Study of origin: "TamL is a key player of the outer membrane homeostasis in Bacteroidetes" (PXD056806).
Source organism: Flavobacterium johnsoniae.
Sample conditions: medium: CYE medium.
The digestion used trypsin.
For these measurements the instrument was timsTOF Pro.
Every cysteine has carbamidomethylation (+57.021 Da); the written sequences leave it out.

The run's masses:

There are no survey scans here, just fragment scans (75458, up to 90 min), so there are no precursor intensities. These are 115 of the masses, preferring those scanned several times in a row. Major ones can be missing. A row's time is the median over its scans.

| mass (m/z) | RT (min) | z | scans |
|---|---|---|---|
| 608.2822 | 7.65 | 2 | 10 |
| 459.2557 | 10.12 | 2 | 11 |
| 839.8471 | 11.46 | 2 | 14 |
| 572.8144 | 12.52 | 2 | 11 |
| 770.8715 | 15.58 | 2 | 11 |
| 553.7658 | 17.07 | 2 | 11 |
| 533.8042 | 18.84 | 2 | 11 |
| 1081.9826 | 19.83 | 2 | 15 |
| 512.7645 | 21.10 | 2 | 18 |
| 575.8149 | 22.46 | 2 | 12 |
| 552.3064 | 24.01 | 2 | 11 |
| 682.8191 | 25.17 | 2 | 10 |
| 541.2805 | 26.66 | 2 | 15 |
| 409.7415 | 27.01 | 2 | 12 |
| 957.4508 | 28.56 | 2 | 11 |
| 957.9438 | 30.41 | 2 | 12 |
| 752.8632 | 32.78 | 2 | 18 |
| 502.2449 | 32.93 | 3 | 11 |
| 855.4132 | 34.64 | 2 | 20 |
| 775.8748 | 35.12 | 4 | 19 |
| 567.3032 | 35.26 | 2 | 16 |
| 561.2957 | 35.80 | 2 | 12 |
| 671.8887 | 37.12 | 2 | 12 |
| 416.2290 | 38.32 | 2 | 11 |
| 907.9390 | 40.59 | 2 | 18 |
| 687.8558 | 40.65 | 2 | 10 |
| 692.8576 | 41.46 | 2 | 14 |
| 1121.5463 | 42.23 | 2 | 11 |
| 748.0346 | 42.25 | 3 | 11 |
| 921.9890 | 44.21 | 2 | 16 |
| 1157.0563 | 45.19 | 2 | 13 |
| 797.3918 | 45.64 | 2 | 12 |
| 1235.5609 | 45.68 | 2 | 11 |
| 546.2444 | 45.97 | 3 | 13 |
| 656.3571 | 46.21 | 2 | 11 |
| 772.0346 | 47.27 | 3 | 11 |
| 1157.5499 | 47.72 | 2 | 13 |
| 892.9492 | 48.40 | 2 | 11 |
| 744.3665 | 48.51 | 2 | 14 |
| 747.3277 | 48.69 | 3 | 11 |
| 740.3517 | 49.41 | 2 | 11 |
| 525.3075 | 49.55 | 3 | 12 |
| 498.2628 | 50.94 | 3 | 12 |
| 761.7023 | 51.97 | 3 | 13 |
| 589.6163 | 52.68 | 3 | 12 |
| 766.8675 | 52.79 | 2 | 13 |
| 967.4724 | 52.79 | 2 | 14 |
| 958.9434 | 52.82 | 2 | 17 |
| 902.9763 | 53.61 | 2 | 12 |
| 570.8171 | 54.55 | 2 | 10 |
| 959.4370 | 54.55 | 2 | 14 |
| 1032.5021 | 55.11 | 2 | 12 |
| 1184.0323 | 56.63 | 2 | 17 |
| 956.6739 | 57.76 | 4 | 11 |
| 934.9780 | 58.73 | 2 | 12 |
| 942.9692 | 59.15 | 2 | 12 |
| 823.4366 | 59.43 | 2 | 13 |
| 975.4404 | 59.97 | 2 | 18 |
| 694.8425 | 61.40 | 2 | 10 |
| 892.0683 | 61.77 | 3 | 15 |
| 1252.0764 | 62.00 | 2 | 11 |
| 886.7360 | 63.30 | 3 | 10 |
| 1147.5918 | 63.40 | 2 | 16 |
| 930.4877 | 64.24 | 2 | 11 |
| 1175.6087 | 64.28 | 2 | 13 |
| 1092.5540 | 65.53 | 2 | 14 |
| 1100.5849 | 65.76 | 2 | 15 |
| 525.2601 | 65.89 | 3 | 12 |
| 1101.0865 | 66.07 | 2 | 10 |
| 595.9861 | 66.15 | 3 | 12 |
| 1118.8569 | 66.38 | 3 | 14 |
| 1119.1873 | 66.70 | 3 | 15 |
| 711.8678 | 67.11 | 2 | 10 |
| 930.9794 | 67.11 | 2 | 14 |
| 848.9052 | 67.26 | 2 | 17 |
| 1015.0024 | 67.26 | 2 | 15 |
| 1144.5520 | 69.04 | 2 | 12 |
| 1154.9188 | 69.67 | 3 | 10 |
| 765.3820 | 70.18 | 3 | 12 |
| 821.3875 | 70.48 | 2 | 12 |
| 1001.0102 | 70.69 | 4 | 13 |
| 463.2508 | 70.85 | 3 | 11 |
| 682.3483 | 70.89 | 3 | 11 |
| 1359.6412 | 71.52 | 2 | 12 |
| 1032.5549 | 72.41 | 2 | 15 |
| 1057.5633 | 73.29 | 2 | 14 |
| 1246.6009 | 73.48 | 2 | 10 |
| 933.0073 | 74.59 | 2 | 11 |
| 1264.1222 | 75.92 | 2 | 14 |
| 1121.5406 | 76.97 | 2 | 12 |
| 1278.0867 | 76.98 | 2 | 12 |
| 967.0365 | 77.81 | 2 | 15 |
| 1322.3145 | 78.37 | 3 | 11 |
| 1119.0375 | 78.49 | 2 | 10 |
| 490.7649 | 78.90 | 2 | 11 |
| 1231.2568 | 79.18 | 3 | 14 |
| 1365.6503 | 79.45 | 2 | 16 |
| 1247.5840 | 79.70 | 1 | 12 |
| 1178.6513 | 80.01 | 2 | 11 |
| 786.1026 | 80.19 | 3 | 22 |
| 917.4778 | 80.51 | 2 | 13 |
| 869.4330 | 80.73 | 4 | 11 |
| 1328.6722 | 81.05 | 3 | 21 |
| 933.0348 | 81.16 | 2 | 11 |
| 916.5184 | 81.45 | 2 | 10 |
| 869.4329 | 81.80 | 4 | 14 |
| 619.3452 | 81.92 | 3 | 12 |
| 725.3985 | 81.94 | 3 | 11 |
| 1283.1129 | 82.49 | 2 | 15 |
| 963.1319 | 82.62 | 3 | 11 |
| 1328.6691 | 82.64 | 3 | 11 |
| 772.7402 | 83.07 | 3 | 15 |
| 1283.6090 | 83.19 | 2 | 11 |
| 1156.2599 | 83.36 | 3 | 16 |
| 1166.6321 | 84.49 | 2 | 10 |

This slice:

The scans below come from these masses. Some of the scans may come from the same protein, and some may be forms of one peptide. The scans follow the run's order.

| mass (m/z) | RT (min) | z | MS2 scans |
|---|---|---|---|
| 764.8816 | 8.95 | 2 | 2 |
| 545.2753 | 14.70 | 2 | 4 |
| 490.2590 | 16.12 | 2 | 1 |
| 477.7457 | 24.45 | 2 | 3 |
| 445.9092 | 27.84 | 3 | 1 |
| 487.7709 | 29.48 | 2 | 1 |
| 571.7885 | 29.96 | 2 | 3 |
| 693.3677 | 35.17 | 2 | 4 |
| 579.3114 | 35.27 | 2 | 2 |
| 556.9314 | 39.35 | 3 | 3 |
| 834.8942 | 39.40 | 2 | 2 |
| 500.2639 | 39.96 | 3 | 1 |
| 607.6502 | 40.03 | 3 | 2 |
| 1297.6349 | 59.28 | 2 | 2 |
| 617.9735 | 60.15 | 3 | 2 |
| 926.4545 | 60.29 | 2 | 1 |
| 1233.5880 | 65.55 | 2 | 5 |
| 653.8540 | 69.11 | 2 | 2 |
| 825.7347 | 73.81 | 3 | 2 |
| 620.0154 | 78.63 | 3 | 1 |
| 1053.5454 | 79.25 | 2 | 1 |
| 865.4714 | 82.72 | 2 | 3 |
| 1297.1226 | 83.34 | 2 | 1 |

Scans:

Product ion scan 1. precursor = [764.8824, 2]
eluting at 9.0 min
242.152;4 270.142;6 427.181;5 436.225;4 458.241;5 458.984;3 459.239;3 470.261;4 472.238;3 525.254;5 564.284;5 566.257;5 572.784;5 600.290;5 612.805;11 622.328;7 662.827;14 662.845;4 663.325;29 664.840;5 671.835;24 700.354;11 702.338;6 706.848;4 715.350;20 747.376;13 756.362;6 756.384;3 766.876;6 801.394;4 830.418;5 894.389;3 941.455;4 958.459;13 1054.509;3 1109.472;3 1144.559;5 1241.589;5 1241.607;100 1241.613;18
Fragment ions: 958.459 y8+, 1144.559 y10+ +SV, 572.784 y10++, 1241.613 y11+ +P, 671.835 y12++ +T, 715.350 y13++ +S, 472.238 b5+, 700.354 b7+ +VE, 662.827 y12-H2O++, 663.325 y12-NH3++, 270.142 b3-H2O+, 1054.509 b10-NH3+
Putative IDs:
* VSTPSVEENKSHSK: 0.99

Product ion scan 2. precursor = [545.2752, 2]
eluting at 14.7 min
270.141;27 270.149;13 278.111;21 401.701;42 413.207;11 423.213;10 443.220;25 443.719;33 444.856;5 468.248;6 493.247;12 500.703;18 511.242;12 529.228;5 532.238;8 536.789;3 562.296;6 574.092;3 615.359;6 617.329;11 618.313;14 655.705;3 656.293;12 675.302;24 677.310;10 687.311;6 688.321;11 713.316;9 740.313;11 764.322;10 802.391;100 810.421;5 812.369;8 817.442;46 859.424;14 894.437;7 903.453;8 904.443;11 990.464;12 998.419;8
Fragment ions: 618.313 y5+, 802.391 y7+ +PS, 401.701 y7++, 903.453 y8+ +T, 990.464 y9+ +S, 688.321 y6-NH3+, 443.220 y8-H2O++, 443.719 y8-NH3++, 270.149 b3-H2O+, 656.293 int. PSVEEN
Putative IDs:
* VSTPSVEENK: 0.90

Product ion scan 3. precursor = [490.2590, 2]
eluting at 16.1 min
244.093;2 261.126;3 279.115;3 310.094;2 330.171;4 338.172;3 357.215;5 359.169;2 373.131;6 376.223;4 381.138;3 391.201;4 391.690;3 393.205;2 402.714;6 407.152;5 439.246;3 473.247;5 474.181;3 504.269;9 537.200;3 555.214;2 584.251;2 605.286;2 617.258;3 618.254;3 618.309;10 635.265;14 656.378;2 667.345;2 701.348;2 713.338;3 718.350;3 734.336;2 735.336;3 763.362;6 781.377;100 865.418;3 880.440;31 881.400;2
Fragment ions: 504.269 y4+, 618.309 y5+ +N, 781.377 y6+ +Y, 880.440 y7+ +V, 605.286 b5+, 734.336 b6+ +E, 357.215 y3-H2O+, 763.362 y6-H2O+, 244.093 int. NE
Putative IDs:
* VVYNEEVK: 0.99

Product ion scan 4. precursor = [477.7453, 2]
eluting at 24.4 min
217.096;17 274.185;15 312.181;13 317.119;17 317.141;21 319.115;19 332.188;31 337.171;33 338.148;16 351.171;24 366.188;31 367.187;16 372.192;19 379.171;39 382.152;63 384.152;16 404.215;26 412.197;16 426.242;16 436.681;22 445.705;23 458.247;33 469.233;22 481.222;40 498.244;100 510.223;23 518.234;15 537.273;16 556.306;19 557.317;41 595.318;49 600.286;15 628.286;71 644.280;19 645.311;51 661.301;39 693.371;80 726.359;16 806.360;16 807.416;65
Fragment ions: 556.306 y4+, 693.371 y5+ +H, 807.416 y6+ +N, 404.215 y6++, 498.244 b4+, 645.311 b5+ +F, 382.152 b3-NH3+, 481.222 b4-NH3+, 628.286 b5-NH3+, 469.233 p-NH3++
Putative IDs:
* FNHVFYK: 0.99

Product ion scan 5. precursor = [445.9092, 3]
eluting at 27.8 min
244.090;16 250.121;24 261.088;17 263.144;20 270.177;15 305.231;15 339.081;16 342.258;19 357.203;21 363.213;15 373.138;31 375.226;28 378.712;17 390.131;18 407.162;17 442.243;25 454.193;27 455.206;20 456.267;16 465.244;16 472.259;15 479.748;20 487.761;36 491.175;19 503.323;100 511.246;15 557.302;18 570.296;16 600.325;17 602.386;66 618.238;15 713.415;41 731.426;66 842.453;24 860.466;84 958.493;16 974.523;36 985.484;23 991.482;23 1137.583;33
Relative to scan 3, the neutral mass is about 356.20 Da heavier. Shifted by that mass: that scan's y4+ to 860.466 (y7+ here), y5+ to 974.523 (y8+ here), y6+ to 1137.583 (y9+ here).
Fragment ions: 375.226 y3+ +IDK, 503.323 y4+ +K, 602.386 y5+ +V, 731.426 y6+ +E, 860.466 y7+ +E, 974.523 y8+ +N, 487.761 y8++, 1137.583 y9+ +Y, 713.415 y6-H2O+, 842.453 y7-H2O+, 373.138 int. NEE
Putative IDs:
* VVYNEEVKIDK: 0.99

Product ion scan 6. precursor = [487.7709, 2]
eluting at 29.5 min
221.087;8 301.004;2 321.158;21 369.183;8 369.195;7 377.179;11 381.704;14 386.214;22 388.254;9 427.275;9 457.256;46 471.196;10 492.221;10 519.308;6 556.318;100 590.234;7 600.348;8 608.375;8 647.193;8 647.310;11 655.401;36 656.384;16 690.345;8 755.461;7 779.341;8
Fragment ions: 386.214 y3+ +PNR, 457.256 y4+ +A, 556.318 y5+ +V, 655.401 y6+ +V, 369.183 y3-NH3+
Putative IDs:
* GYVVVAPNR: 0.90

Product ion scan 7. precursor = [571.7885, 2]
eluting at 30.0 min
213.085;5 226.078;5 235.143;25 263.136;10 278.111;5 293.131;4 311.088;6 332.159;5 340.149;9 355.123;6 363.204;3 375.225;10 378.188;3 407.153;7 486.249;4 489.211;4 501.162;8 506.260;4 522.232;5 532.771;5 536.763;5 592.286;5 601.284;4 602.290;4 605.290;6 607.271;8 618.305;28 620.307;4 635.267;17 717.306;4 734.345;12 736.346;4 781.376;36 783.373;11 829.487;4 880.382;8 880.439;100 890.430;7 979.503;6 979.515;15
Relative to scan 3, the neutral mass is about 163.06 Da heavier. Shared peaks include scan 3's y5+, y6+ and y7+.
Fragment ions: 375.225 y3+ +EVK, 618.305 y5+ +NE, 781.376 y6+ +Y, 880.439 y7+ +V, 979.515 y8+ +V, 263.136 b2+ +YV, 486.249 y4-H2O+, 601.284 y5-NH3+, 880.382 b7-NH3+, 235.143 a2+, 407.153 int. YNE
Putative IDs:
* YVVYNEEVK: 0.99

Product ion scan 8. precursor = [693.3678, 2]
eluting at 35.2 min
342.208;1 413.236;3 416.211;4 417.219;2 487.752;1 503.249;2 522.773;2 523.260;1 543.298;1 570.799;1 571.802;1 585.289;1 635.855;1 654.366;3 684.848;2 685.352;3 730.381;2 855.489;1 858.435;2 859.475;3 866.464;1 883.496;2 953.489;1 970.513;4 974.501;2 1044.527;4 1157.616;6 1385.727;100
Fragment ions: 416.211 y4+, 503.249 y5+ +S, 730.381 y7+ +NI, 1044.527 y10+ +ADK, 522.773 y10++, 1157.616 y11+ +L, 635.855 y12++ +I, 342.208 b3+ +DIL, 413.236 b4+ +A, 883.496 b8+, 970.513 b9+ +S, 570.799 y11-NH3++, 866.464 b8-NH3+, 953.489 b9-NH3+, 684.848 p-NH3++, 1385.727 p+
Putative IDs:
* DILADKNISPDGK: 0.99

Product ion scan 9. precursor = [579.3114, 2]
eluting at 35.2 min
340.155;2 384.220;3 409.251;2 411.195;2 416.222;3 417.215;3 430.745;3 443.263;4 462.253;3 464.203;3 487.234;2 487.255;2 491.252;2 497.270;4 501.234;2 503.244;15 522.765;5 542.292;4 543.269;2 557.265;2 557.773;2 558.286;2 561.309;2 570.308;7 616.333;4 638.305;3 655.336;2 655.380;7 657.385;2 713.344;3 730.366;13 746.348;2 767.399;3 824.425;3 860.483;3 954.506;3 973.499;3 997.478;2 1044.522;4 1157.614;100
Relative to scan 8, this peptide measures about 228.11 Da lighter. Recurring here: scan 8's y5+, y7+, y10+ and y10++. Moved by the same mass: that scan's b8+ to 655.380 (b6+ here).
Fragment ions: 416.222 y4+, 503.244 y5+ +S, 616.333 y6+ +I, 730.366 y7+ +N, 973.499 y9+ +DK, 487.255 y9++, 1044.522 y10+ +A, 522.765 y10++, 542.292 b5+, 655.380 b6+ +I, 954.506 b9+ +SPD, 713.344 y7-NH3+, 570.308 p-H2O++, 1157.614 p+, 443.263 int. KNIS
Putative IDs:
* LADKNISPDGK: 0.99

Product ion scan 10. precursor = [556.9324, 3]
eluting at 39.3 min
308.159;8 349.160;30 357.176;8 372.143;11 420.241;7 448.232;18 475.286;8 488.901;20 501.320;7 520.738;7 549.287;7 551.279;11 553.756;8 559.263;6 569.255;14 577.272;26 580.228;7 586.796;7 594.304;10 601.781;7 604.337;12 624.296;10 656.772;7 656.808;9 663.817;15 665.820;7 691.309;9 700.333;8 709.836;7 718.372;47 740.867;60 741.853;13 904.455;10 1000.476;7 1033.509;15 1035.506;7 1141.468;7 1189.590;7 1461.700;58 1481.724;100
Fragment ions: 475.286 y4+, 604.337 y5+ +E, 718.372 y6+ +N, 904.455 y7+ +W, 1033.509 y8+ +E, 1189.590 y10+ +GV, 663.817 y11++ +H, 740.867 y13++ +PG, 349.160 int. PGHG, 448.232 int. PGHGV, 577.272 int. PGHGVE
Putative IDs:
* GMPGHGVEWNEQISK: 0.99

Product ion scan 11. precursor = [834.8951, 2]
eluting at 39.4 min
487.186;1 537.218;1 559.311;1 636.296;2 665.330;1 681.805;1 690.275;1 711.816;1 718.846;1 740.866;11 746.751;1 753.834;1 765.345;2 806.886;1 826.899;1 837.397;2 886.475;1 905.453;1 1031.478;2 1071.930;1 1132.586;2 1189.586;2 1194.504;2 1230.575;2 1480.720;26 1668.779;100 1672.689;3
Fragment ions: 1132.586 y9+, 1189.586 y10+ +G, 1480.720 y13+ +PGH, 740.866 y13++, 537.218 b6+, 636.296 b7+ +V, 765.345 b8+ +E, 1194.504 b11+ +WNE, 1668.779 p+
Putative IDs:
* GMPGHGVEWNEQISK: 0.90

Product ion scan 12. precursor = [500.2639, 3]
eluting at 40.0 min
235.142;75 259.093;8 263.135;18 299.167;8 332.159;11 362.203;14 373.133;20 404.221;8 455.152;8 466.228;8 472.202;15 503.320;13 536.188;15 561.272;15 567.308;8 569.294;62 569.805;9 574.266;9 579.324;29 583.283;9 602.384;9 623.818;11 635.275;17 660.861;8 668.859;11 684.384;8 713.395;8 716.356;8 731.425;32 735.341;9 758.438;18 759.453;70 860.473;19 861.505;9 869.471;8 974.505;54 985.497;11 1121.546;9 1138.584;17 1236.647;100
Relative to scan 5, the neutral mass is about 163.06 Da heavier. The peaks in common include that scan's y4+, y5+, y6+, y7+ and y8+. Shifted by that mass, divided by the ion's charge: scan 5's y8++ to 569.294 (y9++ here).
Fragment ions: 503.320 y4+, 602.384 y5+ +V, 731.425 y6+ +E, 860.473 y7+ +E, 974.505 y8+ +N, 569.294 y9++ +Y, 1236.647 y10+ +V, 263.135 b2+ +YV, 362.203 b3+ +V, 235.142 a2+, 259.093 int. EE, 373.133 int. NEE, 472.202 int. NEEV
Putative IDs:
* YVVYNEEVKIDK: 0.99

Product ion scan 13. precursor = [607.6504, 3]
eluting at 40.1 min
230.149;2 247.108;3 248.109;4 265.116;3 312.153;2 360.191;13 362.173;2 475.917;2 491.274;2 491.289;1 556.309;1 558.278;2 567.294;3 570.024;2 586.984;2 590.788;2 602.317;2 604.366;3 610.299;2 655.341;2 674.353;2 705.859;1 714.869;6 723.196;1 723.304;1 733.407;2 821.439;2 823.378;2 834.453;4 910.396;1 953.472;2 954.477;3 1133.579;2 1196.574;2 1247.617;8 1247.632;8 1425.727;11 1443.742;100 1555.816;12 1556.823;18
Fragment ions: 604.366 y5+, 733.407 y6+ +E, 834.453 y7+ +T, 1133.579 y11+, 567.294 y11++, 1247.617 y12+ +N, 1443.742 y14+ +PV, 1556.823 y15+ +I, 265.116 b2+ +YT, 230.149 y2-H2O+, 1425.727 y14-H2O+, 247.108 b2-H2O+, 360.191 b3-H2O+, 556.309 b5-H2O+
Putative IDs:
* YTIPVNGGNATEIKDTK: 0.99

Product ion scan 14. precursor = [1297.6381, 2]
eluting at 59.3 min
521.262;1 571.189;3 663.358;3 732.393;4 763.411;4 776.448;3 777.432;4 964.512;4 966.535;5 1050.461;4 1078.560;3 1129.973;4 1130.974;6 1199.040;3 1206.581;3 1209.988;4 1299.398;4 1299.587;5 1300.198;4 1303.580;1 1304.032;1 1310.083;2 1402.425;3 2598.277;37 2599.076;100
Fragment ions: 732.393 y6+, 663.358 b7+, 964.512 b10+ +IST, 1078.560 b11+ +N
Putative IDs:
* KAGTAYAISTNTDIYEYNLETQK: 0.60

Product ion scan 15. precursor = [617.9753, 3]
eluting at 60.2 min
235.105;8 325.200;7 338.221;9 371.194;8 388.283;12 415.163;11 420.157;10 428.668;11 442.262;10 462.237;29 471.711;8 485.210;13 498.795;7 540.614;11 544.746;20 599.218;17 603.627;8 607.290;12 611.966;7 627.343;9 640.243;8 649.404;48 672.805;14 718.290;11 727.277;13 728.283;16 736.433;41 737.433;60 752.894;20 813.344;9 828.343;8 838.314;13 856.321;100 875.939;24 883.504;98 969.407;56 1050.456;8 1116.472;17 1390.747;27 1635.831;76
Fragment ions: 649.404 y5+, 325.200 y5++, 736.433 y6+ +S, 883.504 y7+ +F, 442.262 y7++, 498.795 y8++ +I, 627.343 y11++ +AGE, 1390.747 y12+ +H, 752.894 y13++ +N, 1635.831 y14+ +M, 875.939 y15++ +D, 599.218 b5+, 727.277 b7+ +AG, 856.321 b8+ +E, 428.668 b8++, 969.407 b9+ +I, 485.210 b9++, 1116.472 b10+ +F, 838.314 b8-H2O+, 420.157 b8-NH3++, 611.966 p-H2O+++, 235.105 int. FS, 371.194 int. AGEI
Putative IDs:
* TDMNHAGEIFSFNLKK: 0.99

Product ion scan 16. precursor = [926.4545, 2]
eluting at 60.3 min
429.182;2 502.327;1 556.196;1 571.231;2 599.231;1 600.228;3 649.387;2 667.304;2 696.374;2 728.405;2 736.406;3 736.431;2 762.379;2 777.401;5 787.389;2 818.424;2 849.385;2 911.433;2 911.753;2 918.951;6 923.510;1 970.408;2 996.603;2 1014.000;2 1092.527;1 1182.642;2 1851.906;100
Fragment ions: 502.327 y4+, 736.431 y6+ +SF, 996.603 y8+ +IF, 1182.642 y10+ +GE, 818.424 y14++, 599.231 b5+, 571.231 a5+, 1851.906 p+
Putative IDs:
* TDMNHAGEIFSFNLKK: 0.90

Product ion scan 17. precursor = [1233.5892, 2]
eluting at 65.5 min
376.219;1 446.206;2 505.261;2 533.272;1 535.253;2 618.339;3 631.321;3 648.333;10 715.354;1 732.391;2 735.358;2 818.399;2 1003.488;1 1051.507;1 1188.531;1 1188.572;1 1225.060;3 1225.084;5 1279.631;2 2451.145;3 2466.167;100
Fragment ions: 376.219 y3+ +TQK, 505.261 y4+ +E, 618.339 y5+ +L, 732.391 y6+ +N, 535.253 b6+, 648.333 b7+ +I, 735.358 b8+ +S, 1051.507 b11+ +TNT, 1279.631 b13+ +DI, 715.354 y6-NH3+, 446.206 b5-H2O+, 818.399 b9-H2O+, 1225.084 p-NH3++, 2466.167 p+
Putative IDs:
* AGTAYAISTNTDIYEYNLETQK: 0.90

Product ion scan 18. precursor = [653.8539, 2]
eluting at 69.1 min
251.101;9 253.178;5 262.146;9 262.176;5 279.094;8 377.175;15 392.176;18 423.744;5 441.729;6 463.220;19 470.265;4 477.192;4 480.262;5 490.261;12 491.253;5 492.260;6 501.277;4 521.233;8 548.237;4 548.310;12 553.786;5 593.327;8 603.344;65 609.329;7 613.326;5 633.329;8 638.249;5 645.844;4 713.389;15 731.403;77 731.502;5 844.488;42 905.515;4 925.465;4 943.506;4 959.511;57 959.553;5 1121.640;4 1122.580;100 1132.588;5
Fragment ions: 262.146 y2+ +SR, 377.175 y3+ +D, 490.261 y4+ +I, 603.344 y5+ +L, 731.403 y6+ +Q, 844.488 y7+ +L, 959.511 y8+ +D, 480.262 y8++, 1122.580 y9+ +Y, 463.220 b4+, 1132.588 b10+, 713.389 y6-H2O+, 609.329 y10-H2O++
Putative IDs:
* AIYDLQLIDSR: 0.99

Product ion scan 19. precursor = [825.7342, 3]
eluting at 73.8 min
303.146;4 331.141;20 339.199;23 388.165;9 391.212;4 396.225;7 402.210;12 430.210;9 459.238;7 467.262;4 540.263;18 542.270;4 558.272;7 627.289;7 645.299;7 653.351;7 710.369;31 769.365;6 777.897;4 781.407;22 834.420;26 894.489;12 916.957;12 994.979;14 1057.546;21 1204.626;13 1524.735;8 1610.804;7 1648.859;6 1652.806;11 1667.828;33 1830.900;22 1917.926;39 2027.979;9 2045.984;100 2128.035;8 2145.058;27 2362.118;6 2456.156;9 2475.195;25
Fragment ions: 540.263 y4+, 653.351 y5+ +I, 710.369 y6+ +G, 781.407 y7+ +A, 391.212 y7++, 894.489 y8+ +L, 1057.546 y9+ +Y, 1204.626 y10+ +F, 1610.804 y14+, 1667.828 y15+ +G, 834.420 y15++, 1830.900 y16+ +Y, 1917.926 y17+ +S, 994.979 y18++ +A, 2045.984 y19+ +G, 2145.058 y20+ +V, 2362.118 y22+ +GC, 331.141 b3+ +LGC, 430.210 b4+ +V, 558.272 b6+ +GA, 645.299 b7+ +S, 2027.979 y19-H2O+, 2128.035 y20-NH3+, 627.289 b7-H2O+, 303.146 a3+, 2475.195 p+, 388.165 int. CVGA
Putative IDs:
* LGCVGASYGGYSVFYLAGIHNNR: 0.99

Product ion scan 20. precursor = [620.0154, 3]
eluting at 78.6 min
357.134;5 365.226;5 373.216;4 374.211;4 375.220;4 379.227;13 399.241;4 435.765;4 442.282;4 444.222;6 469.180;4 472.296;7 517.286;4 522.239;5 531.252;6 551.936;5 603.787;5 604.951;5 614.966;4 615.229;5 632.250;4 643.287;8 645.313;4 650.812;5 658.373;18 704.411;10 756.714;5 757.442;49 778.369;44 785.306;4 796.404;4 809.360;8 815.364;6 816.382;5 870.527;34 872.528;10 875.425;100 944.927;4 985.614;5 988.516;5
Fragment ions: 778.369 y7+, 875.425 y8+ +P, 988.516 y9+ +L, 472.296 b4+, 658.373 b5+ +W, 757.442 b6+ +V, 379.227 b6++, 870.527 b7+ +I, 435.765 b7++, 399.241 int. LVW
Putative IDs:
* KMLVWVILPPNFDASK: 0.90

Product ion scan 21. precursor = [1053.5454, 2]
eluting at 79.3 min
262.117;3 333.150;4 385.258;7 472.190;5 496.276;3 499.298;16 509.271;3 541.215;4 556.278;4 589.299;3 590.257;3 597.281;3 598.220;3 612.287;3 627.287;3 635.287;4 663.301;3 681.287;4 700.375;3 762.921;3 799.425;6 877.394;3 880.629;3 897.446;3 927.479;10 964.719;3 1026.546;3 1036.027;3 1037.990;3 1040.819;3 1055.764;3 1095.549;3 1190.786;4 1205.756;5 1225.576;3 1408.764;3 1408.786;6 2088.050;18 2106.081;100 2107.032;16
Fragment ions: 385.258 y3+ +RPI, 499.298 y4+ +N, 799.425 y6+ +NW, 927.479 y7+ +Q, 1026.546 y8+ +V, 1408.764 y12+, 681.287 b6-NH3+, 2106.081 p+
Putative IDs:
* AYTTFNPATLVQNWNRPI: 0.90

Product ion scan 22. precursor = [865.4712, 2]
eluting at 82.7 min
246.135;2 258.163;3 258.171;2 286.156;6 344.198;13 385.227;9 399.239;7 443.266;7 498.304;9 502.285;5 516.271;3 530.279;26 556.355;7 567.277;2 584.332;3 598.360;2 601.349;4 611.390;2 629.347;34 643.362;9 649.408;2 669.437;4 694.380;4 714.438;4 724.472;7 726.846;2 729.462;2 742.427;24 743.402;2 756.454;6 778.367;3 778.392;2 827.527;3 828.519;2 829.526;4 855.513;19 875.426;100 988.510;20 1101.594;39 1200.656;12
Against scan 20, this peptide measures about 128.10 Da lighter. Recurring here: scan 20's y7+, y8+ and y9+. Moved by the same mass: that scan's b4+ to 344.198 (b3+ here), b5+ to 530.279 (b4+ here), b6+ to 629.347 (b5+ here), b7+ to 742.427 (b6+ here).
Fragment ions: 567.277 y5+, 778.367 y7+ +PN, 875.426 y8+ +P, 988.510 y9+ +L, 1101.594 y10+ +I, 1200.656 y11+ +V, 743.402 y13++ +VW, 344.198 b3+ +MLV, 530.279 b4+ +W, 629.347 b5+ +V, 742.427 b6+ +I, 855.513 b7+ +L, 502.285 a4+, 601.349 a5+, 714.438 a6+, 286.156 int. VW, 399.239 int. LVW, 498.304 int. LVWV
Putative IDs:
* MLVWVILPPNFDASK: 0.99

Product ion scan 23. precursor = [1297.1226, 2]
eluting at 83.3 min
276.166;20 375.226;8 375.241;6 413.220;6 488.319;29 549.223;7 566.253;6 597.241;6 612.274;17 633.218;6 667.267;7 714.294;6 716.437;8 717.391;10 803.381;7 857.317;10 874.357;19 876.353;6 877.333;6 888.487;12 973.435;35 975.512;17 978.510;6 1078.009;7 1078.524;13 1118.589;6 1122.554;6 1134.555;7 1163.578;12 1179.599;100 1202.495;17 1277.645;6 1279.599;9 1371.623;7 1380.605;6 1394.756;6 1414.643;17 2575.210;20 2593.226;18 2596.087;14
Fragment ions: 276.166 y2+ +TR, 375.241 y3+ +V, 488.319 y4+ +I, 716.437 y6+ +DI, 888.487 y8+ +GD, 975.512 y9+ +S, 1179.599 y11+ +GF, 1134.555 y21++, 612.274 b6+, 874.357 b8+ +FD, 973.435 b9+ +V, 1202.495 b11+ +ND, 1414.643 b13+ +LV, 857.317 b8-NH3+
Putative IDs:
* [Gln->pyro-Glu]-QLTNGDFDVNDLVGFSGDDIIVTR: 0.99

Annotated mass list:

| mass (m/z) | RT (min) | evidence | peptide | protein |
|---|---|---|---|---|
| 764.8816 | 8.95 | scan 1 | VSTPSVEENKSHSK | Peptidase S9, prolyl oligopeptidase active site domain protein (A5FM97) |
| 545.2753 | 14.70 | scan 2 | VSTPSVEENK | Peptidase S9, prolyl oligopeptidase active site domain protein (A5FM97) |
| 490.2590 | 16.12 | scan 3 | VVYNEEVK | Peptidase S9, prolyl oligopeptidase active site domain protein (A5FM97) |
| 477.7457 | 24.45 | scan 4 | FNHVFYK | Peptidase S9, prolyl oligopeptidase active site domain protein (A5FM97) |
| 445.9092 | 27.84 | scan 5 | VVYNEEVKIDK | Peptidase S9, prolyl oligopeptidase active site domain protein (A5FM97) |
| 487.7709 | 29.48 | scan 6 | GYVVVAPNR | Peptidase S9, prolyl oligopeptidase active site domain protein (A5FM97) |
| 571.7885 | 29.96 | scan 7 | YVVYNEEVK | Peptidase S9, prolyl oligopeptidase active site domain protein (A5FM97) |
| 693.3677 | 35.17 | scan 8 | DILADKNISPDGK | Peptidase S9, prolyl oligopeptidase active site domain protein (A5FM97) |
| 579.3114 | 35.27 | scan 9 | LADKNISPDGK | Peptidase S9, prolyl oligopeptidase active site domain protein (A5FM97) |
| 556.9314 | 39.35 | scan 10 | GMPGHGVEWNEQISK | Peptidase S9, prolyl oligopeptidase active site domain protein (A5FM97) |
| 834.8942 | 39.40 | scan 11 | GMPGHGVEWNEQISK | Peptidase S9, prolyl oligopeptidase active site domain protein (A5FM97) |
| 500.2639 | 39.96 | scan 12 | YVVYNEEVKIDK | Peptidase S9, prolyl oligopeptidase active site domain protein (A5FM97) |
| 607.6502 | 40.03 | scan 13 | YTIPVNGGNATEIKDTK | Peptidase S9, prolyl oligopeptidase active site domain protein (A5FM97) |
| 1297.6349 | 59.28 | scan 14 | KAGTAYAISTNTDIYEYNLETQK (uncertain) | Peptidase S9, prolyl oligopeptidase active site domain protein (A5FM97), if the peptide is right |
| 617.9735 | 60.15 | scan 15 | TDMNHAGEIFSFNLKK | Peptidase S9, prolyl oligopeptidase active site domain protein (A5FM97) |
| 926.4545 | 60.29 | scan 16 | TDMNHAGEIFSFNLKK | Peptidase S9, prolyl oligopeptidase active site domain protein (A5FM97) |
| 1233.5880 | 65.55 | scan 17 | AGTAYAISTNTDIYEYNLETQK | Peptidase S9, prolyl oligopeptidase active site domain protein (A5FM97) |
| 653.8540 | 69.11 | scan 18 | AIYDLQLIDSR | C4-type zinc ribbon domain-containing protein (A0A1M7DL79) |
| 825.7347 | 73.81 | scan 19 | LGCVGASYGGYSVFYLAGIHNNR | Peptidase S9, prolyl oligopeptidase active site domain protein (A5FM97) |
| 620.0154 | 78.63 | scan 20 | KMLVWVILPPNFDASK | Peptidase S9, prolyl oligopeptidase active site domain protein (A5FM97) |
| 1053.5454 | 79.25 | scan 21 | AYTTFNPATLVQNWNRPI | Peptidase S9, prolyl oligopeptidase active site domain protein (A5FM97) |
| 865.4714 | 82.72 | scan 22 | MLVWVILPPNFDASK | Peptidase S9, prolyl oligopeptidase active site domain protein (A5FM97) |
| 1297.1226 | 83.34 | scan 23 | [Gln->pyro-Glu]-QLTNGDFDVNDLVGFSGDDIIVTR | Peptidase S9, prolyl oligopeptidase active site domain protein (A5FM97) |

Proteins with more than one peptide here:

- Scans 1, 2, 3, 4, 5, 6, 7, 8, 9, 10, 11, 12, 13, 15, 16, 17, 19, 20, 21, 22 and 23: 19 peptides of Peptidase S9, prolyl oligopeptidase active site domain protein (Fjoh_0636, A5FM97). These scans cover residues 49-62, 64-105, 139-145, 192-213, 313-352, 386-401, 434-442, 444-458, 486-508 and 553-570 of its 633 residues. Scan 14 may belong here too.